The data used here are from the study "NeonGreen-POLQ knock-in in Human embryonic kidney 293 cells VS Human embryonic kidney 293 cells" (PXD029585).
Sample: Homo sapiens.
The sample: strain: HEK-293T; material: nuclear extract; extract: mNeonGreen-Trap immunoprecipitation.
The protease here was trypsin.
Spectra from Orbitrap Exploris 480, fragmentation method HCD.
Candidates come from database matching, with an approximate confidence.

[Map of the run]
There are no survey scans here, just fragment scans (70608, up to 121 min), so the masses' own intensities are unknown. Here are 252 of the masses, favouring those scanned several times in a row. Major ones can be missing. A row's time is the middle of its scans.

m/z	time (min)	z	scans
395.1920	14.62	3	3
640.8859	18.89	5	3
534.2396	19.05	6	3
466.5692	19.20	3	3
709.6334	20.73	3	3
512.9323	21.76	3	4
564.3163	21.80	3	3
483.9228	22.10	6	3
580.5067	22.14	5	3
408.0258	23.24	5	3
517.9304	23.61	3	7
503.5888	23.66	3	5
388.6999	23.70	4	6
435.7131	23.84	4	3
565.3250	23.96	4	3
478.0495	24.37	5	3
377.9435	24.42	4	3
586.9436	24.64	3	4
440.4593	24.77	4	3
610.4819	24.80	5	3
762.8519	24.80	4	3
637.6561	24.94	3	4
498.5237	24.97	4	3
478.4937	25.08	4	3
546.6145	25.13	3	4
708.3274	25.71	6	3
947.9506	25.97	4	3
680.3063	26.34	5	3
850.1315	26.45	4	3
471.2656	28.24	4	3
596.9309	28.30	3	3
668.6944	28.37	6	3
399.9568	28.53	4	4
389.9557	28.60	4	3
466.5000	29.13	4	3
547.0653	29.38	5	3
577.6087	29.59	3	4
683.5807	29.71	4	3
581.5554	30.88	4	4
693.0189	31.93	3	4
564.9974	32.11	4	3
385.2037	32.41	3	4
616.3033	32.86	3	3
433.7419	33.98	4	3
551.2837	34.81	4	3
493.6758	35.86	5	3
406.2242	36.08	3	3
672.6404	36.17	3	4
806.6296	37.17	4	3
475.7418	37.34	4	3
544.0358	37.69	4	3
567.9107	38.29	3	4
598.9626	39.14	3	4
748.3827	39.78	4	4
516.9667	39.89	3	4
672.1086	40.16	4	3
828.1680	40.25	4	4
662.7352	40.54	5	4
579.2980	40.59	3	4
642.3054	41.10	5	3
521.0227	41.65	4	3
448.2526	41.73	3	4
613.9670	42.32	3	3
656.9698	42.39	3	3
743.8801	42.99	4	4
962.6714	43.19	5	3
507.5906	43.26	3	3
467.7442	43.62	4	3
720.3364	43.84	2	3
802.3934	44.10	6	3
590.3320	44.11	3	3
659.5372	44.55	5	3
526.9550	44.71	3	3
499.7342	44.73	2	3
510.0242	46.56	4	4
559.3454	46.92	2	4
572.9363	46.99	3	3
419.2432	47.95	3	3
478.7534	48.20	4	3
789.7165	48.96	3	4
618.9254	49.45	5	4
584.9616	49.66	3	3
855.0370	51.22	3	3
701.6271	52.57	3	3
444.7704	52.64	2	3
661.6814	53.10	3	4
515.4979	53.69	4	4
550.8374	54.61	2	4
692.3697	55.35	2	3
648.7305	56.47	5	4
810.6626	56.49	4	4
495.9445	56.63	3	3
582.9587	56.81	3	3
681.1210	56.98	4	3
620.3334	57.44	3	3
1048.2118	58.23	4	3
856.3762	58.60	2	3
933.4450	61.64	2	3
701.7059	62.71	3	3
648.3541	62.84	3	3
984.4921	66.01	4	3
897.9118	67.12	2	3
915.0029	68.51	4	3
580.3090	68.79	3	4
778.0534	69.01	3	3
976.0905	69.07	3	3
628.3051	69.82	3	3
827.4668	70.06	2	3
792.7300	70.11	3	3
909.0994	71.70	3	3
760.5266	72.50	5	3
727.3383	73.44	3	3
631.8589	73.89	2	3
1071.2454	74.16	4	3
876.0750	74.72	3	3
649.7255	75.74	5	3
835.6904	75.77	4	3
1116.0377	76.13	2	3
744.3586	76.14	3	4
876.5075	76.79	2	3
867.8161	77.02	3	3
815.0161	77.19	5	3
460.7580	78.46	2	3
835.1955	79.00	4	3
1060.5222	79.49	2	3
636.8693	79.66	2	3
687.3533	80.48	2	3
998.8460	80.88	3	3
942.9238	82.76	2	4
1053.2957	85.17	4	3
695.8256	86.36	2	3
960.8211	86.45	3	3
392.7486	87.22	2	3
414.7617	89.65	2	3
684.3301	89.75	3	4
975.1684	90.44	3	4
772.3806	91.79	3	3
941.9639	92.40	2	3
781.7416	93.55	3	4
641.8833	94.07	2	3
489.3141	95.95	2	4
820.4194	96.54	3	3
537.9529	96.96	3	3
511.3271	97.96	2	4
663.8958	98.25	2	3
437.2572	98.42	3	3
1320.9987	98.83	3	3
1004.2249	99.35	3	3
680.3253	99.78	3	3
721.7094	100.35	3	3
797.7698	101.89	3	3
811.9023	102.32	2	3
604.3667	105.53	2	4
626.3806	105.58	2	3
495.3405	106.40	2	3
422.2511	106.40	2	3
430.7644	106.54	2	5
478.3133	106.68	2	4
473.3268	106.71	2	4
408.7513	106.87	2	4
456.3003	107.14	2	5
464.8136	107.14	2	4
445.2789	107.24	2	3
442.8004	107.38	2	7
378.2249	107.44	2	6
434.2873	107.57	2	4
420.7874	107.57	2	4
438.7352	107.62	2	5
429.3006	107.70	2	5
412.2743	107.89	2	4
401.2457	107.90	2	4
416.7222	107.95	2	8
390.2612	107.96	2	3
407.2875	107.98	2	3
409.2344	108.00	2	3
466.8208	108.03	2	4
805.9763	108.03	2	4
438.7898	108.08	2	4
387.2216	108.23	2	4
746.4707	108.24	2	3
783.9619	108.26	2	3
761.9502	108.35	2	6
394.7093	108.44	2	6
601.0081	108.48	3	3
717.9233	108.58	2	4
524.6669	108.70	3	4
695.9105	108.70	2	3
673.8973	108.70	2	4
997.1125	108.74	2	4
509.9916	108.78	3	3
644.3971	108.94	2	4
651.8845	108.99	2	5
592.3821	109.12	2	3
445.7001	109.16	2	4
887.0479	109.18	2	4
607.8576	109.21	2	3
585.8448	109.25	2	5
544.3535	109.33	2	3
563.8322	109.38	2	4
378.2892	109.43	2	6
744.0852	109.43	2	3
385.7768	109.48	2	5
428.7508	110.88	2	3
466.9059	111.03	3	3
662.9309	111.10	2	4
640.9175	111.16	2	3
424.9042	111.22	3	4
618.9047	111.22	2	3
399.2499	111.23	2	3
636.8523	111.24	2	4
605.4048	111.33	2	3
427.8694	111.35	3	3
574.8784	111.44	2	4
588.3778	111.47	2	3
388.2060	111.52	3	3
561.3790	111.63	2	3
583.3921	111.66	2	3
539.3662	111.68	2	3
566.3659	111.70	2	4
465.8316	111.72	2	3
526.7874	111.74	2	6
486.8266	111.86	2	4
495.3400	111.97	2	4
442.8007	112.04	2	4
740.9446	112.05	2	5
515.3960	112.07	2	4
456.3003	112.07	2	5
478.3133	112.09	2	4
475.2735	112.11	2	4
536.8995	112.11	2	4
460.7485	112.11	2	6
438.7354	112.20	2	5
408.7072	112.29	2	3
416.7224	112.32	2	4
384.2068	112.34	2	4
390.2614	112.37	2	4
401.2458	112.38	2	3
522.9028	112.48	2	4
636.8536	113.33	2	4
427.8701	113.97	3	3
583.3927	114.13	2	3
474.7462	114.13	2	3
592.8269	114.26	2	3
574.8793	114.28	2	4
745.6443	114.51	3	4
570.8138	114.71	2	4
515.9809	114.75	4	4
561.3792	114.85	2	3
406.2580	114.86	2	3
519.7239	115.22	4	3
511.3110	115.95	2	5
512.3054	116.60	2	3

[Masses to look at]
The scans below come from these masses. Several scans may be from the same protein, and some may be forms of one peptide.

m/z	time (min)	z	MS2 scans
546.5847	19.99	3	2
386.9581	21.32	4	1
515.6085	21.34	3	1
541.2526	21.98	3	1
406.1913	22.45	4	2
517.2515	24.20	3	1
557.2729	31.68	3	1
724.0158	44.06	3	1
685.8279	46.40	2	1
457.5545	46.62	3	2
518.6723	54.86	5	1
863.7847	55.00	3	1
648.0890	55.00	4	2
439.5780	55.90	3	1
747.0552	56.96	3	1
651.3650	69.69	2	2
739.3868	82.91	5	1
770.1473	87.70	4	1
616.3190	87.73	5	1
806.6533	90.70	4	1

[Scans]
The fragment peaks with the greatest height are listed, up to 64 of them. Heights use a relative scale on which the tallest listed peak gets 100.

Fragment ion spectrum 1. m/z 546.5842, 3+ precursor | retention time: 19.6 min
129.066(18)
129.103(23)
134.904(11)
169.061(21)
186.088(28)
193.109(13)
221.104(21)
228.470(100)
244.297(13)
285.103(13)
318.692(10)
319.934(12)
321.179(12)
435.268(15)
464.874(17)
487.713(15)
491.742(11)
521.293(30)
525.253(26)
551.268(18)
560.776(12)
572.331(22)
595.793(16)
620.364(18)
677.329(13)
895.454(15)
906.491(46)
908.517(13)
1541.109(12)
Ion assignments: 435.268 y3 | 572.331 y4 | 895.454 y7 | 491.742 y8++ | 595.793 y10++ | 677.329 y11++ | 285.103 b2 | 551.268 y9-H2O++ | 221.104 b2-CH4SO | 525.253 prec-CH4SO+++
Proposed sequence: HM[Oxidation]YAHSGEHHLFR (confident)

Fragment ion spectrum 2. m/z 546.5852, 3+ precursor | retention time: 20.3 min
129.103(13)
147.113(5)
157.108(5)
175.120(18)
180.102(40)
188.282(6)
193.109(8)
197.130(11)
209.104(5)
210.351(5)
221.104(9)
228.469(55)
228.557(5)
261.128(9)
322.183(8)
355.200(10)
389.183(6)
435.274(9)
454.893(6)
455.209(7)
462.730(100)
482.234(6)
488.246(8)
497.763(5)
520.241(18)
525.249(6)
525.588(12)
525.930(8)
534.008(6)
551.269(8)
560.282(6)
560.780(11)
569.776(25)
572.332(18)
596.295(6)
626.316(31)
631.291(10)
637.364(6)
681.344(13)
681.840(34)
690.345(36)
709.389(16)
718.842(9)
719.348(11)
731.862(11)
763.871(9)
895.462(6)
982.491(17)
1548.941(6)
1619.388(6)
Same precursor as scan 1. The peaks in common include that scan's y3, y4 and y7.
Ion assignments: 175.120 y1 | 322.183 y2 | 435.274 y3 | 572.332 y4 | 709.389 y5 | 355.200 y5++ | 895.462 y7 | 982.491 y8 | 560.282 y9++ | 157.108 y1-H2O | 551.269 y9-H2O++ | 221.104 b2-CH4SO | 455.209 b4-CH4SO
Proposed sequence: HM[Oxidation]YAHSGEHHLFR (confident)

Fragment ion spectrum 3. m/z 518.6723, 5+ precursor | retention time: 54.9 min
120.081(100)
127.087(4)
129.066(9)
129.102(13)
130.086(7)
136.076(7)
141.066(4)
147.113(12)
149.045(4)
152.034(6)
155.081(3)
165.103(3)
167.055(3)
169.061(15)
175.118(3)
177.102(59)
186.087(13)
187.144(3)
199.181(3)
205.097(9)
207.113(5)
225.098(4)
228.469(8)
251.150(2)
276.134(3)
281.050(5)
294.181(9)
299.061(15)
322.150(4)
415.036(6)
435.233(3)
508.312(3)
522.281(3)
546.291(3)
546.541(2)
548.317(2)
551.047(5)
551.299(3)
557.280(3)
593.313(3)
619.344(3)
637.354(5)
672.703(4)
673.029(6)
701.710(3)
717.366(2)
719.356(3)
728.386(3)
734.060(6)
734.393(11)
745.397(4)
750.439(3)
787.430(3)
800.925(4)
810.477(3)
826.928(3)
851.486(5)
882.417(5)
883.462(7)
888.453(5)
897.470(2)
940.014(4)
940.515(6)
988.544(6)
Ion assignments: 147.113 y1 | 294.181 y2 | 508.312 y4 | 637.354 y5 | 750.439 y6 | 851.486 y7 | 988.544 y8 | 745.397 y12++ | 826.928 y13++ | 940.014 y15++ | 672.703 y16+++ | 701.710 y17+++ | 734.060 y18+++ | 205.097 b2 | 129.102 y1-H2O | 130.086 y1-NH3 | 619.344 y5-H2O | 177.102 a2 | 186.087 internal GQ | 225.098 internal SH | 251.150 internal HL | 322.150 internal PSH | 435.233 internal PSHL | 548.317 internal PSHLL | 120.081 imm F | 136.076 imm Y | 734.393 y18+++ isotope | 940.515 y15++ isotope
Proposed sequence: GFGQPSHLLYHQHVHTLETLFK (confident)

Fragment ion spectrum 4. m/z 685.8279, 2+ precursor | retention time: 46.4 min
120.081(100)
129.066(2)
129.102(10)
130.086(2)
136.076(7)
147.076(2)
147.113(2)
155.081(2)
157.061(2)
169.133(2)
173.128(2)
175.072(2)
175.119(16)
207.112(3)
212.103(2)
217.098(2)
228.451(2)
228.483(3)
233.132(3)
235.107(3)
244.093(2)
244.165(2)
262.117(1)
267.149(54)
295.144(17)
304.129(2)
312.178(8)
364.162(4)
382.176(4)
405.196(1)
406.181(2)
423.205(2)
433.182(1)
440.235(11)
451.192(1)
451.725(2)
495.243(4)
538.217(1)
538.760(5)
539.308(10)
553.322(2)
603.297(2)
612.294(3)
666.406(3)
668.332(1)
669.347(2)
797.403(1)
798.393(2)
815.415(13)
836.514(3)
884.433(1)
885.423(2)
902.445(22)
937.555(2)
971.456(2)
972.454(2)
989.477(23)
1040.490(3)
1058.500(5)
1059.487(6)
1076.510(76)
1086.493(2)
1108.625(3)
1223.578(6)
Ion assignments: 175.119 y1 | 312.178 y2 | 440.235 y3 | 539.308 y4 | 815.415 y6 | 902.445 y7 | 451.725 y7++ | 989.477 y8 | 495.243 y8++ | 1076.510 y9 | 538.760 y9++ | 1223.578 y10 | 612.294 y10++ | 295.144 b2 | 382.176 b3 | 1059.487 b9 | 423.205 y3-NH3 | 669.347 y5-NH3 | 797.403 y6-H2O | 798.393 y6-NH3 | 884.433 y7-H2O | 885.423 y7-NH3 | 972.454 y8-NH3 | 1058.500 y9-H2O | 364.162 b3-H2O | 451.192 b4-H2O | 267.149 a2 | 147.076 internal SS-CO | 157.061 internal SS-H2O | 175.072 internal SS | 207.112 internal FS-CO | 217.098 internal FS-H2O | 235.107 internal FS | 120.081 imm F
Proposed sequence: FFSSSEFVQHR (confident)

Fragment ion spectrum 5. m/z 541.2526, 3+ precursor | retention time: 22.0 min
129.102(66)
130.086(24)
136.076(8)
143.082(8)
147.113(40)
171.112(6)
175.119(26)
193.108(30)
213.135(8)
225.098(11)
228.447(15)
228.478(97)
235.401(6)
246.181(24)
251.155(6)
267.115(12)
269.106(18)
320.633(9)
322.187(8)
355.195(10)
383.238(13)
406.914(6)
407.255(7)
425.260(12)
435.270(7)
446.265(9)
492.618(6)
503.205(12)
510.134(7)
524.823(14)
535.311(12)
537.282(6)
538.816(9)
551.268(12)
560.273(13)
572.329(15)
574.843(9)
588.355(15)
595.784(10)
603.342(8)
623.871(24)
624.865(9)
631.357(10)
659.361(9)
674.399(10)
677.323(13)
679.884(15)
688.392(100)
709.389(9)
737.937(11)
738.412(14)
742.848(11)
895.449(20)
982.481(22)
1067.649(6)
Against scan 1, this peptide measures about 15.99 Da lighter. Recurring here: scan 1's y3, y4, y7, y10++ and y11++. Shifted by that mass: that scan's b2 to 269.106.
Ion assignments: 175.119 y1 | 322.187 y2 | 435.270 y3 | 572.329 y4 | 709.389 y5 | 355.195 y5++ | 895.449 y7 | 982.481 y8 | 560.273 y9++ | 595.784 y10++ | 677.323 y11++ | 742.848 y12++ | 269.106 b2 | 503.205 b4 | 320.633 b5++ | 551.268 y9-H2O++ | 136.076 imm Y
Proposed sequence: HMYAHSGEHHLFR (confident)

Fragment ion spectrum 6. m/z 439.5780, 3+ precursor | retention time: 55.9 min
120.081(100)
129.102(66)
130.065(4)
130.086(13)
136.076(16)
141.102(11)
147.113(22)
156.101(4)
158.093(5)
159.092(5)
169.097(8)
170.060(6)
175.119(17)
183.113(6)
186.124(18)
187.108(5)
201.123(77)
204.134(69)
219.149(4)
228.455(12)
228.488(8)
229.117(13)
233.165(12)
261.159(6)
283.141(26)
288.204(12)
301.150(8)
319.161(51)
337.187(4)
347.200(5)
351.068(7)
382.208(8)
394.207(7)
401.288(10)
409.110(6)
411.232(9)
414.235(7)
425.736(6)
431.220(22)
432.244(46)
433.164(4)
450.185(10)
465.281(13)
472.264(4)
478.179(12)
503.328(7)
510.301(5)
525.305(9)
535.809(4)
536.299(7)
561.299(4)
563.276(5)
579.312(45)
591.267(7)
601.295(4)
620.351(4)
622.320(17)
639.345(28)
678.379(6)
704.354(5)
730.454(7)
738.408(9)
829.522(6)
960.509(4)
Ion assignments: 147.113 y1 | 204.134 y2 | 319.161 y3 | 432.244 y4 | 579.312 y5 | 678.379 y6 | 960.509 y9 | 229.117 b2 | 525.305 b5 | 639.345 b6 | 738.408 b7 | 129.102 y1-H2O | 130.086 y1-NH3 | 186.124 y2-H2O | 187.108 y2-NH3 | 301.150 y3-H2O | 414.235 y4-H2O | 561.299 y5-H2O | 536.299 y10-NH3++ | 622.320 b6-NH3 | 201.123 a2 | 141.102 internal PA-CO | 169.097 internal PA | 233.165 internal FL-CO | 261.159 internal FL | 283.141 internal PAN | 382.208 internal PANV | 411.232 internal KPAN | 120.081 imm F
Proposed sequence: DLKPANVFLDGK (confident)

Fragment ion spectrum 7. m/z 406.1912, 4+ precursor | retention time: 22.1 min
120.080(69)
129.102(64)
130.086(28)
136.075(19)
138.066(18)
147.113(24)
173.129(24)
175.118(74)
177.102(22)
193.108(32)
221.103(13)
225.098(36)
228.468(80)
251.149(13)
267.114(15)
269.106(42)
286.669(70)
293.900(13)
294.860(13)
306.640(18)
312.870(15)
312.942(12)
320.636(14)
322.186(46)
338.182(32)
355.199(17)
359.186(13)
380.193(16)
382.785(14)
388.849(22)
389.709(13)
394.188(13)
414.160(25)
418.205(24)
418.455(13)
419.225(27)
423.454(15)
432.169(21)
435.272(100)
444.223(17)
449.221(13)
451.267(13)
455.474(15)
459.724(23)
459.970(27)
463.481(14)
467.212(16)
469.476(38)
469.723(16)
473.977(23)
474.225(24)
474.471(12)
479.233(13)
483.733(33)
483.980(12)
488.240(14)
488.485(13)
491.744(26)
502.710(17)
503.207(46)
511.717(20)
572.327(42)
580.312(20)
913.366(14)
Same neutral mass as scan 5, in a different charge state and at about the same time. Shared peaks include that scan's b2, b4, b5++, y1, y2, y3, y4 and y5++.
Ion assignments: 175.118 y1 | 322.186 y2 | 435.272 y3 | 572.327 y4 | 286.669 y4++ | 355.199 y5++ | 491.744 y8++ | 269.106 b2 | 432.169 b3 | 503.207 b4 | 320.636 b5++ | 913.366 b8 | 414.160 b3-H2O | 120.080 imm F | 136.075 imm Y
Proposed sequence: HMYAHSGEHHLFR (confident)
Likely also present: HSLLEHM[Oxidation]SLHSGQK, charge 4, m/z 405.70; its peaks: 147.113 y1 | 225.098 b2 | 338.182 b3 | 419.225 y4 | 451.267 b4 | 580.312 b5

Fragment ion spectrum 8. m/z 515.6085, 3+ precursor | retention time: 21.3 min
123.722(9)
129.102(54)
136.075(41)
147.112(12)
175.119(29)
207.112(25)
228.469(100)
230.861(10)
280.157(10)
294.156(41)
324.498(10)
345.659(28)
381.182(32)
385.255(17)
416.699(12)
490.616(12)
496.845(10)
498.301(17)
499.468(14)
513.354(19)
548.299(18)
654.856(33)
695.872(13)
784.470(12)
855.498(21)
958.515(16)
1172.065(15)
Ion assignments: 175.119 y1 | 385.255 y3 | 513.354 y4 | 784.470 y7 | 855.498 y8 | 958.515 y9 | 548.299 y10++ | 294.156 b5++ | 345.659 b6++ | 381.182 b7++ | 416.699 b8++ | 695.872 y13-NH3++
Proposed sequence: HQLAHCAAAEKPLR (confident)

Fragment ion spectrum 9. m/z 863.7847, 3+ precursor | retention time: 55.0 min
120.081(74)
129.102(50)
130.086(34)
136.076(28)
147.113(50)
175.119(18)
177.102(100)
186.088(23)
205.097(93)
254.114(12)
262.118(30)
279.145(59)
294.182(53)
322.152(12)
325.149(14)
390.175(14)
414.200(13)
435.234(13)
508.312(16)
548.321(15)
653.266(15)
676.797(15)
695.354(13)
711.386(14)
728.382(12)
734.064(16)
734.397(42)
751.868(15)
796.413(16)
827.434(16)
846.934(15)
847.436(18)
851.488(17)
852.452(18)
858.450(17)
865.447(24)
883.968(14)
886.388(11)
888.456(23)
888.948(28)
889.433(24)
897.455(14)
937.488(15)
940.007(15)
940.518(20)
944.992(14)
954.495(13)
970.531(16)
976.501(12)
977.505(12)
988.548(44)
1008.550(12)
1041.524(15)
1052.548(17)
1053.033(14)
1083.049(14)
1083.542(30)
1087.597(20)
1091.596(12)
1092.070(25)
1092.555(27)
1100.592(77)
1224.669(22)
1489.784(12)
Same neutral mass as scan 3, at another charge and at about the same time. The peaks in common include that scan's b2, y1, y2, y4, y7, y8 and y15++.
Ion assignments: 147.113 y1 | 294.182 y2 | 508.312 y4 | 851.488 y7 | 988.548 y8 | 1087.597 y9 | 1224.669 y10 | 1489.784 y12 | 940.007 y15++ | 1008.550 y16++ | 1100.592 y18++ | 205.097 b2 | 262.118 b3 | 390.175 b4 | 937.488 b9 | 751.868 b13++ | 1041.524 b18++ | 129.102 y1-H2O | 130.086 y1-NH3 | 970.531 y8-H2O | 1091.596 y18-H2O++ | 1092.070 y18-NH3++ | 1083.542 b10-NH3 | 1083.049 b19-H2O++ | 177.102 a2 | 186.088 internal GQ | 322.152 internal PSH | 435.234 internal PSHL | 548.321 internal PSHLL | 711.386 internal PSHLLY | 120.081 imm F | 136.076 imm Y
Proposed sequence: GFGQPSHLLYHQHVHTLETLFK (confident)

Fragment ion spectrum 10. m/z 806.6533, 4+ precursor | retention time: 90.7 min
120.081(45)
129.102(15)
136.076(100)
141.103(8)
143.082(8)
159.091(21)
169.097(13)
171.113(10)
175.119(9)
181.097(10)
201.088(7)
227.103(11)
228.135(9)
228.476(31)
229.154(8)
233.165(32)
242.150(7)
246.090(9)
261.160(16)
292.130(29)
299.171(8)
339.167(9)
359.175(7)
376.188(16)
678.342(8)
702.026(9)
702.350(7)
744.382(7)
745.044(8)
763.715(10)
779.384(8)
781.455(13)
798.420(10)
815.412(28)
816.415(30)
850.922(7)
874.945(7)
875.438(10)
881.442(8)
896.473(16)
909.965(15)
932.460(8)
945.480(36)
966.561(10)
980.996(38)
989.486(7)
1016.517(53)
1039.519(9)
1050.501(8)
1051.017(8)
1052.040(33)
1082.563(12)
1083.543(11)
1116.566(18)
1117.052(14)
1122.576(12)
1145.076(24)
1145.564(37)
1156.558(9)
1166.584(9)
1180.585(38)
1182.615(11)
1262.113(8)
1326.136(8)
Ion assignments: 229.154 y2 | 261.160 b2 | 376.188 b3 | 909.965 b17++ | 945.480 b18++ | 980.996 b19++ | 1016.517 b20++ | 1052.040 b21++ | 1116.566 b22++ | 1145.076 b23++ | 763.715 b23+++ | 1180.585 b24++ | 1262.113 b25++ | 1326.136 b26++ | 233.165 a2 | 143.082 internal AA | 171.113 internal VA | 201.088 internal AE | 228.135 internal QV | 242.150 internal LQ | 246.090 internal AAC | 292.130 internal YQ | 299.171 internal QVA | 359.175 internal AACL | 120.081 imm F | 136.076 imm Y
Proposed sequence: FLDVALLQEHSAQHSAAAAAAEGAYQVAACLP (fairly confident)

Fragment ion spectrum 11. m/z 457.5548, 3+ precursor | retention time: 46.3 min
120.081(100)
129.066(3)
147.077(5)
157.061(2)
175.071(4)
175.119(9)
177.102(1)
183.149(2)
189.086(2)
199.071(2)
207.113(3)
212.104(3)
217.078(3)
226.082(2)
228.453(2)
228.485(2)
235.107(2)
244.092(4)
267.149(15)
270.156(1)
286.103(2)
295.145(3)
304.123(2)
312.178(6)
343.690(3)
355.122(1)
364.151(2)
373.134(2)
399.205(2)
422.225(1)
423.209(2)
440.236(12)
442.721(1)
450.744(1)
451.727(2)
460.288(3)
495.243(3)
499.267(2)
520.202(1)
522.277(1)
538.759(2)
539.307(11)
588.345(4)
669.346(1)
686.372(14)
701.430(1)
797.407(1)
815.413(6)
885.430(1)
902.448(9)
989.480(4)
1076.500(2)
The same neutral mass as scan 4, at another charge and at about the same time. Recurring here: that scan's y3, y4, y6, y7, y7++, y8, y8++ and y9++.
Ion assignments: 175.119 y1 | 312.178 y2 | 440.236 y3 | 539.307 y4 | 270.156 y4++ | 686.372 y5 | 343.690 y5++ | 815.413 y6 | 902.448 y7 | 451.727 y7++ | 989.480 y8 | 495.243 y8++ | 538.759 y9++ | 295.145 b2 | 422.225 y3-H2O | 423.209 y3-NH3 | 522.277 y4-NH3 | 669.346 y5-NH3 | 797.407 y6-H2O | 399.205 y6-H2O++ | 442.721 y7-H2O++ | 267.149 a2 | 147.077 internal SS-CO | 157.061 internal SS-H2O | 175.071 internal SS | 207.113 internal FS-CO | 235.107 internal FS | 364.151 internal SEF | 120.081 imm F
Proposed sequence: FFSSSEFVQHR (confident)

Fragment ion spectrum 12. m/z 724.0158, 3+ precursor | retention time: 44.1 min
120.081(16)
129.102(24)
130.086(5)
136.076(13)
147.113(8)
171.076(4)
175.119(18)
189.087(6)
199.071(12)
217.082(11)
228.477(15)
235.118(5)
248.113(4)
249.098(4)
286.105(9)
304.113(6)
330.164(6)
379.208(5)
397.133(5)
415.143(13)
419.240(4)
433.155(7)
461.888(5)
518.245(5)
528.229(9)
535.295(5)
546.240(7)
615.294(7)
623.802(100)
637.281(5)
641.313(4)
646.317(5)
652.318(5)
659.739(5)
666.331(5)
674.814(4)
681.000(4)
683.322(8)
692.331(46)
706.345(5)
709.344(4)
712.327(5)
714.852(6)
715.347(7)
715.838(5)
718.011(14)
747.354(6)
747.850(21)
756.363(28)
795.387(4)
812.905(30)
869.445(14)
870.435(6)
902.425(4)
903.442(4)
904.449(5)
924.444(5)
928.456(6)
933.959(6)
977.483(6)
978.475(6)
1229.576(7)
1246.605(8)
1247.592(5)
Ion assignments: 175.119 y1 | 419.240 y3 | 1246.605 y11 | 623.802 y11++ | 692.331 y12++ | 756.363 y13++ | 812.905 y14++ | 869.445 y15++ | 933.959 y16++ | 977.483 y17++ | 681.000 y18+++ | 217.082 b2 | 304.113 b3 | 433.155 b4 | 546.240 b5 | 924.444 b8 | 928.456 y8-NH3 | 1229.576 y11-NH3 | 615.294 y11-NH3++ | 683.322 y12-H2O++ | 747.354 y13-H2O++ | 747.850 y13-NH3++ | 199.071 b2-H2O | 286.105 b3-H2O | 415.143 b4-H2O | 528.229 b5-H2O | 641.313 b6-H2O | 189.087 a2 | 518.245 a5 | 718.011 prec-H2O+++ | 235.118 internal HP | 330.164 internal SEL | 379.208 internal LQH | 120.081 imm F
Proposed sequence: ESSELLQHPCTPSGERPFR (confident)

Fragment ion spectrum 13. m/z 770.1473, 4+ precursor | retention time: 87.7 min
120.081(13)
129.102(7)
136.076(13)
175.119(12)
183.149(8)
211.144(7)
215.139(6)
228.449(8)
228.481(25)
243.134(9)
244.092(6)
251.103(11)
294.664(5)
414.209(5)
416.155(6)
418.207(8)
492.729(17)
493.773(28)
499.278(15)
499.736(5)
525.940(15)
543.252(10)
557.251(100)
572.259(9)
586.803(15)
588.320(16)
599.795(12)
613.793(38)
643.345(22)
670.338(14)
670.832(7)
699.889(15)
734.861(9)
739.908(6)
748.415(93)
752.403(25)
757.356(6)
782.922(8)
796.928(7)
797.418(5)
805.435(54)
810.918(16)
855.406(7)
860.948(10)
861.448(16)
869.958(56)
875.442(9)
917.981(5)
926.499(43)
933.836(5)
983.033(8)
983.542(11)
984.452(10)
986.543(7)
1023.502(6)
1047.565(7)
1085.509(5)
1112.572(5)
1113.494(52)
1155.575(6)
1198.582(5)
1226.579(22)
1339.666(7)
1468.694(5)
Ion assignments: 175.119 y1 | 588.320 y4 | 294.664 y4++ | 986.543 y8 | 493.773 y8++ | 586.803 y10++ | 643.345 y11++ | 699.889 y12++ | 748.415 y13++ | 499.278 y13+++ | 805.435 y14++ | 869.958 y15++ | 926.499 y16++ | 983.033 y17++ | 1047.565 y18++ | 933.836 y24+++ | 416.155 b3 | 572.259 b4 | 855.406 b7 | 984.452 b8 | 492.729 b8++ | 1113.494 b9 | 557.251 b9++ | 1226.579 b10 | 613.793 b10++ | 1339.666 b11 | 670.338 b11++ | 1468.694 b12 | 734.861 b12++ | 757.356 y6-NH3 | 1155.575 y10-NH3 | 739.908 y13-NH3++ | 796.928 y14-NH3++ | 860.948 y15-H2O++ | 861.448 y15-NH3++ | 917.981 y16-NH3++ | 251.103 a2 | 1198.582 a10 | 183.149 internal PL-CO | 211.144 internal PL | 215.139 internal EI-CO | 243.134 internal EI | 244.092 internal EN | 414.209 internal EQR | 136.076 imm Y | 983.542 y17++ isotope
Proposed sequence: DYHRPSVEEILENPLIADLVADEQRR (confident)

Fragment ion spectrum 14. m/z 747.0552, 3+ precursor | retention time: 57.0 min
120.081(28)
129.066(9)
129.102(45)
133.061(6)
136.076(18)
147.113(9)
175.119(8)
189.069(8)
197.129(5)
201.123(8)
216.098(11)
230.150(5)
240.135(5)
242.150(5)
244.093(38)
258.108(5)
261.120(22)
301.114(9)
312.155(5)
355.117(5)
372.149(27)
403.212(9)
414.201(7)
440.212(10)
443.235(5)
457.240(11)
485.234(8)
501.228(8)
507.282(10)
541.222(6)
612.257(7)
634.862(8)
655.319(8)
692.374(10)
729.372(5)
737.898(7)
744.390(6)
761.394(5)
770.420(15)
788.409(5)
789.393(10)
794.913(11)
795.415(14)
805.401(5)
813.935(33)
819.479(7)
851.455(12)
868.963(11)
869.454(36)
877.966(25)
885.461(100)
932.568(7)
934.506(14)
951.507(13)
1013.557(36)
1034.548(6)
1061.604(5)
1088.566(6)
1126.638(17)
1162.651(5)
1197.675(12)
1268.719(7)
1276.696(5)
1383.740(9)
Ion assignments: 147.113 y1 | 951.507 y9 | 1088.566 y10 | 744.390 y14++ | 794.913 y15++ | 851.455 y16++ | 189.069 b2 | 129.102 y1-H2O | 120.081 imm F | 795.415 y15++ isotope
Proposed sequence: MGFSLLTSLAQHHSSHSGLVK at M+2 (fairly confident)

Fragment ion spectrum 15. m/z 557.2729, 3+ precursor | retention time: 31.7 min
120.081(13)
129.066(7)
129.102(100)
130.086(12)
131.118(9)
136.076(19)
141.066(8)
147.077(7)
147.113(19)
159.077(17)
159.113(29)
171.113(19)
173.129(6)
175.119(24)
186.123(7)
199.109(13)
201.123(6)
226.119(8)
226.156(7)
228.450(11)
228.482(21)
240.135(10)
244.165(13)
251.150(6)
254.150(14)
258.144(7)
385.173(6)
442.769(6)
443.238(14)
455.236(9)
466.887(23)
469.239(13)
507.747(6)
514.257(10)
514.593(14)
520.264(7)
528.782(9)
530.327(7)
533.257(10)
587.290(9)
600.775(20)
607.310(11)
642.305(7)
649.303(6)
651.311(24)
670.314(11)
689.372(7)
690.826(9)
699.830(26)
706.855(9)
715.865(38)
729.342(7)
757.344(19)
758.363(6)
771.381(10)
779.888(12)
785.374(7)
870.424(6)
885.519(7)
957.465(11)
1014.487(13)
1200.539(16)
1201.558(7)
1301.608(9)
Ion assignments: 147.113 y1 | 533.257 y4 | 670.314 y5 | 757.344 y6 | 870.424 y7 | 957.465 y8 | 1014.487 y9 | 507.747 y9++ | 1200.539 y11 | 600.775 y11++ | 1301.608 y12 | 651.311 y12++ | 699.830 y13++ | 466.887 y13+++ | 159.077 b2 | 129.102 y1-H2O | 130.086 y1-NH3 | 258.144 y2-NH3 | 642.305 y12-H2O++ | 690.826 y13-H2O++ | 141.066 b2-H2O | 254.150 b3-H2O | 244.165 a3 | 385.173 internal PTGE
Proposed sequence: ASLPTGEGSISHEEQK (confident)

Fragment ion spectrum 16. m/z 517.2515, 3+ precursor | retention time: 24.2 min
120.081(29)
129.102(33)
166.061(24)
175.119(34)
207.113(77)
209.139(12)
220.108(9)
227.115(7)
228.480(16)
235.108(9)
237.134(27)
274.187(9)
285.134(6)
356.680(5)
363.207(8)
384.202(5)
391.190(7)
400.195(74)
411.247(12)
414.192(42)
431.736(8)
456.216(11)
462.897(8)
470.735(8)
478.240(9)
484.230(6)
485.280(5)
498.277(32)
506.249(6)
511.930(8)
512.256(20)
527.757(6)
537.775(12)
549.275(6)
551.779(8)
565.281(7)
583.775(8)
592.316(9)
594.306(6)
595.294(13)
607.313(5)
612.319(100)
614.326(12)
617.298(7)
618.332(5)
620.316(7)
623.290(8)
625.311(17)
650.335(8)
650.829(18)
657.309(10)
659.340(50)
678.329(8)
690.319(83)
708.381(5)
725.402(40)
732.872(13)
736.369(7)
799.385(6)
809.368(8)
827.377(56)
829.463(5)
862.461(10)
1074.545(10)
Ion assignments: 175.119 y1 | 549.275 y4 | 678.329 y5 | 583.775 y10++ | 484.230 y12+++ | 237.134 b2 | 384.202 b3 | 485.280 y4-CH4SO | 614.326 y5-CH4SO | 551.779 y10-CH4SO++ | 227.115 b4-H2O++ | 209.139 a2 | 120.081 imm F
Proposed sequence: VHFSGESKENIM[Oxidation]R (fairly confident)
Likely also present: SFSRPDHLNSHVR, charge 3, m/z 517.93; its peaks: 235.108 b2 | 274.187 y2 | 411.247 y3 | 478.240 b4 | 498.277 y4 | 612.319 y5 | 690.319 b6 | 725.402 y6 | 827.377 b7 | 862.461 y7 | 1074.545 y9

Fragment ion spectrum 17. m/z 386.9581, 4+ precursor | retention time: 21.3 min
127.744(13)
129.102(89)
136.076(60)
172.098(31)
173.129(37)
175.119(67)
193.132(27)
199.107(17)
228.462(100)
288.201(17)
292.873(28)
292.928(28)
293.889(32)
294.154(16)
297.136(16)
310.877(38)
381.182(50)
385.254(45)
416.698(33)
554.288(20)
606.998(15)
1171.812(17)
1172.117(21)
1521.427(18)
Same neutral mass as scan 8, in a different charge state and at about the same time. The peaks in common include scan 8's b5++, b7++, b8++, y1 and y3.
Ion assignments: 175.119 y1 | 288.201 y2 | 385.254 y3 | 193.132 y3++ | 294.154 b5++ | 381.182 b7++ | 416.698 b8++
Proposed sequence: HQLAHCAAAEKPLR (fairly confident)

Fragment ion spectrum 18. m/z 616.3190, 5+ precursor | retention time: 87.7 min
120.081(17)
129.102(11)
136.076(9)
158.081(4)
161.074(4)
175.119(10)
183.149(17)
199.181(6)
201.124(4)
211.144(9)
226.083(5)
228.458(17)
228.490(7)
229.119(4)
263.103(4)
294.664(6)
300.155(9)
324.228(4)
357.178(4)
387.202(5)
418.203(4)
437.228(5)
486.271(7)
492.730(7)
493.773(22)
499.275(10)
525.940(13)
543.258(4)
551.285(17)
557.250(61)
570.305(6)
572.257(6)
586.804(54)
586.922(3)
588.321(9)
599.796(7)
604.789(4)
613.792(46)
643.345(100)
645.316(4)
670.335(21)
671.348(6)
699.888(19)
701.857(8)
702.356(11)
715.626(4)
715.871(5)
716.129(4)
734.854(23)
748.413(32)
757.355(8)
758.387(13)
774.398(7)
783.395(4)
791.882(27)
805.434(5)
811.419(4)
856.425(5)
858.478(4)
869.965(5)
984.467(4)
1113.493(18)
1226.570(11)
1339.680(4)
The same neutral mass as scan 13, at another charge and at about the same time. Recurring here: that scan's y8++, y10++, y11++, y12++, y13++, y13+++, y14++ and y15++.
Ion assignments: 175.119 y1 | 588.321 y4 | 294.664 y4++ | 437.228 y7++ | 493.773 y8++ | 551.285 y9++ | 586.804 y10++ | 643.345 y11++ | 699.888 y12++ | 748.413 y13++ | 499.275 y13+++ | 805.434 y14++ | 869.965 y15++ | 572.257 b4 | 492.730 b8++ | 1113.493 b9 | 557.250 b9++ | 1226.570 b10 | 613.792 b10++ | 670.335 b11++ | 734.854 b12++ | 791.882 b13++ | 570.305 y4-H2O | 757.355 y6-NH3 | 856.425 y7-NH3 | 604.789 b10-H2O++ | 183.149 internal PL-CO | 201.124 internal VE-CO | 211.144 internal PL | 229.119 internal VE | 300.155 internal IAD | 324.228 internal PLI | 357.178 internal LEN | 136.076 imm Y
Proposed sequence: DYHRPSVEEILENPLIADLVADEQRR (confident)

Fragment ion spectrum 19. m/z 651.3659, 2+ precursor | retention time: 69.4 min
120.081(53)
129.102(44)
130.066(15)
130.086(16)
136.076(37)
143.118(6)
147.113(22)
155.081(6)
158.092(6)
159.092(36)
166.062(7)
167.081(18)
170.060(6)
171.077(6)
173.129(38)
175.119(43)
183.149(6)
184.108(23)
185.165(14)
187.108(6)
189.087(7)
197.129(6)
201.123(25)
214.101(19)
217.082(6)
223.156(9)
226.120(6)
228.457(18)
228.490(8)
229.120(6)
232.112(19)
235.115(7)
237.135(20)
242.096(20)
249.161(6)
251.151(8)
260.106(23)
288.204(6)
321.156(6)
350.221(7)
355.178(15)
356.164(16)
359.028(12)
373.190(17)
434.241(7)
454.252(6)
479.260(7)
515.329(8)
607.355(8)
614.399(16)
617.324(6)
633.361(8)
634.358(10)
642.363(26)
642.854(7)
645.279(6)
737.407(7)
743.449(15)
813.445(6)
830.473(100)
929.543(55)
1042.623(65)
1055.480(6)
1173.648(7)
Ion assignments: 175.119 y1 | 288.204 y2 | 515.329 y4 | 614.399 y5 | 743.449 y6 | 830.473 y7 | 929.543 y8 | 1042.623 y9 | 260.106 b2 | 373.190 b3 | 158.092 y1-NH3 | 813.445 y7-NH3 | 242.096 b2-H2O | 355.178 b3-H2O | 356.164 b3-NH3 | 454.252 b4-H2O | 232.112 a2 | 642.363 prec-H2O++ | 642.854 prec-NH3++ | 187.108 internal VS | 189.087 internal SE-CO | 201.123 internal EV-CO | 217.082 internal SE | 229.120 internal EV
Proposed sequence: QMLVSEVNLLR (confident)

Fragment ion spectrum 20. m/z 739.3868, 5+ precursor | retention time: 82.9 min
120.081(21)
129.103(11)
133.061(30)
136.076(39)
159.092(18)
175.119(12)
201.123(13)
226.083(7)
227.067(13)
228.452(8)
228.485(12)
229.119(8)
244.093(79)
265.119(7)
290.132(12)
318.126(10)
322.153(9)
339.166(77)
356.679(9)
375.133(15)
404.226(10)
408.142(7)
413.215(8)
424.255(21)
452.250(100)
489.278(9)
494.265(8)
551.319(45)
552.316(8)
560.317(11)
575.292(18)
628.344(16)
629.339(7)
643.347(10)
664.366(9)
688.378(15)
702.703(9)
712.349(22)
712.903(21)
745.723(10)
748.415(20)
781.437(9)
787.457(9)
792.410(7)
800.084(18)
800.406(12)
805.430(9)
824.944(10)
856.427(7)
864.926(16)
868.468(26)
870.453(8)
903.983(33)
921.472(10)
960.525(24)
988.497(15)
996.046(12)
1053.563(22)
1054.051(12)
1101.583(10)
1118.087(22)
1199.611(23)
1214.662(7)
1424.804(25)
Compared with scan 13, this peptide measures about 615.34 Da heavier. Shared peaks include scan 13's y1, y11++, y13++ and y14++. Shifted by that mass, divided by the ion's charge: that scan's b8++ to 800.406 (b13++ here), b9++ to 864.926 (b14++ here), b10++ to 921.472 (b15++ here).
Ion assignments: 175.119 y1 | 1101.583 y9 | 643.347 y11++ | 748.415 y13++ | 805.430 y14++ | 800.406 b13++ | 864.926 b14++ | 921.472 b15++ | 856.427 y7-NH3 | 424.255 b4-CH4SO | 136.076 imm Y
Proposed sequence: M[Oxidation]LNLKDYHRPSVEEILENPLIADLVADEQRR (fairly confident)
Likely also present: DQMWYEDALASSHPIILYLHGNAGTR, charge 4, m/z 740.36; its peaks: 244.093 b2 | 375.133 b3 | 404.226 y4 | 575.292 y6 | 712.349 y7 | 988.497 y9 | 1214.662 y11 | 1424.804 y13

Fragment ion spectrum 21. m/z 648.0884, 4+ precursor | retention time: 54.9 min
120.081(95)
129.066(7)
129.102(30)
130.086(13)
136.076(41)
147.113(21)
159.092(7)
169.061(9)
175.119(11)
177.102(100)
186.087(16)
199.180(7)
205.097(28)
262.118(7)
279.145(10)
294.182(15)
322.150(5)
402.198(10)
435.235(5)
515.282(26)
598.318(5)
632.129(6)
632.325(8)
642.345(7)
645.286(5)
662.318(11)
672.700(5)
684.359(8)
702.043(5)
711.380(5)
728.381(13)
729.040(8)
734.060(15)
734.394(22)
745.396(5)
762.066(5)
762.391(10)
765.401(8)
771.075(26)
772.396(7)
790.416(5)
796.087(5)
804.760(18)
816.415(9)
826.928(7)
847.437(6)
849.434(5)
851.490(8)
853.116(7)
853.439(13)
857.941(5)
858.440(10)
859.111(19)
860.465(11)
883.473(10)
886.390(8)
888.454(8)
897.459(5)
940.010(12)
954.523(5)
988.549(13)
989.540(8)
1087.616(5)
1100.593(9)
Same neutral mass as scan 3, at another charge and at about the same time. The peaks in common include that scan's y2, y7, y8, y12++, y13++, y15++, y16+++ and y18+++.
Ion assignments: 147.113 y1 | 294.182 y2 | 851.490 y7 | 988.549 y8 | 1087.616 y9 | 745.396 y12++ | 826.928 y13++ | 883.473 y14++ | 940.010 y15++ | 672.700 y16+++ | 1100.593 y18++ | 734.060 y18+++ | 205.097 b2 | 262.118 b3 | 129.102 y1-H2O | 130.086 y1-NH3 | 177.102 a2 | 186.087 internal GQ | 322.150 internal PSH | 435.235 internal PSHL | 711.380 internal PSHLLY | 120.081 imm F | 136.076 imm Y | 734.394 y18+++ isotope
Proposed sequence: GFGQPSHLLYHQHVHTLETLFK (confident)

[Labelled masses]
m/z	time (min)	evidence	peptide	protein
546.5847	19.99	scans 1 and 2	HM[Oxidation]YAHSGEHHLFR	ZNF319
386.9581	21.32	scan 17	HQLAHCAAAEKPLR	ZNF319
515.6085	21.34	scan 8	HQLAHCAAAEKPLR	ZNF319
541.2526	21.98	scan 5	HMYAHSGEHHLFR	ZNF319
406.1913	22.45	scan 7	HMYAHSGEHHLFR	ZNF319
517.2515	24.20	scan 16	VHFSGESKENIM[Oxidation]R	NEK2
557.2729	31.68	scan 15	ASLPTGEGSISHEEQK	CHCHD6
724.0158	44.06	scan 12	ESSELLQHPCTPSGERPFR	ZNF319
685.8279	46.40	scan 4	FFSSSEFVQHR	ZNF319
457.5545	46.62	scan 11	FFSSSEFVQHR	ZNF319
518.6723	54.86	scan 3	GFGQPSHLLYHQHVHTLETLFK	ZNF319
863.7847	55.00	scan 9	GFGQPSHLLYHQHVHTLETLFK	ZNF319
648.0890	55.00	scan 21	GFGQPSHLLYHQHVHTLETLFK	ZNF319
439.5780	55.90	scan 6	DLKPANVFLDGK	NEK2
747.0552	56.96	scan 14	MGFSLLTSLAQHHSSHSGLVK at M+2	ZNF319
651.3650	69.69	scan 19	QMLVSEVNLLR	NEK2
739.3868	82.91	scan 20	M[Oxidation]LNLKDYHRPSVEEILENPLIADLVADEQRR	NEK2
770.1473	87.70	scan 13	DYHRPSVEEILENPLIADLVADEQRR	NEK2
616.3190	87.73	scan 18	DYHRPSVEEILENPLIADLVADEQRR	NEK2
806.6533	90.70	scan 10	FLDVALLQEHSAQHSAAAAAAEGAYQVAACLP	ZNF319

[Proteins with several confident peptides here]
- Scans 1, 2, 3, 4, 5, 7, 8, 9, 10, 11, 12, 14, 17 and 21: 7 peptides of Zinc finger protein 319 (ZNF319, Q9P2F9). These scans cover residues 139-159, 276-288, 298-316, 379-400, 446-459, 467-477 and 551-582 of its 582 residues.
- Scans 6, 13, 16, 18, 19 and 20: 5 peptides of Serine/threonine-protein kinase Nek2 (NEK2, P51955). These scans cover residues 50-60, 141-152, 251-281 and 384-396 of its 445 residues.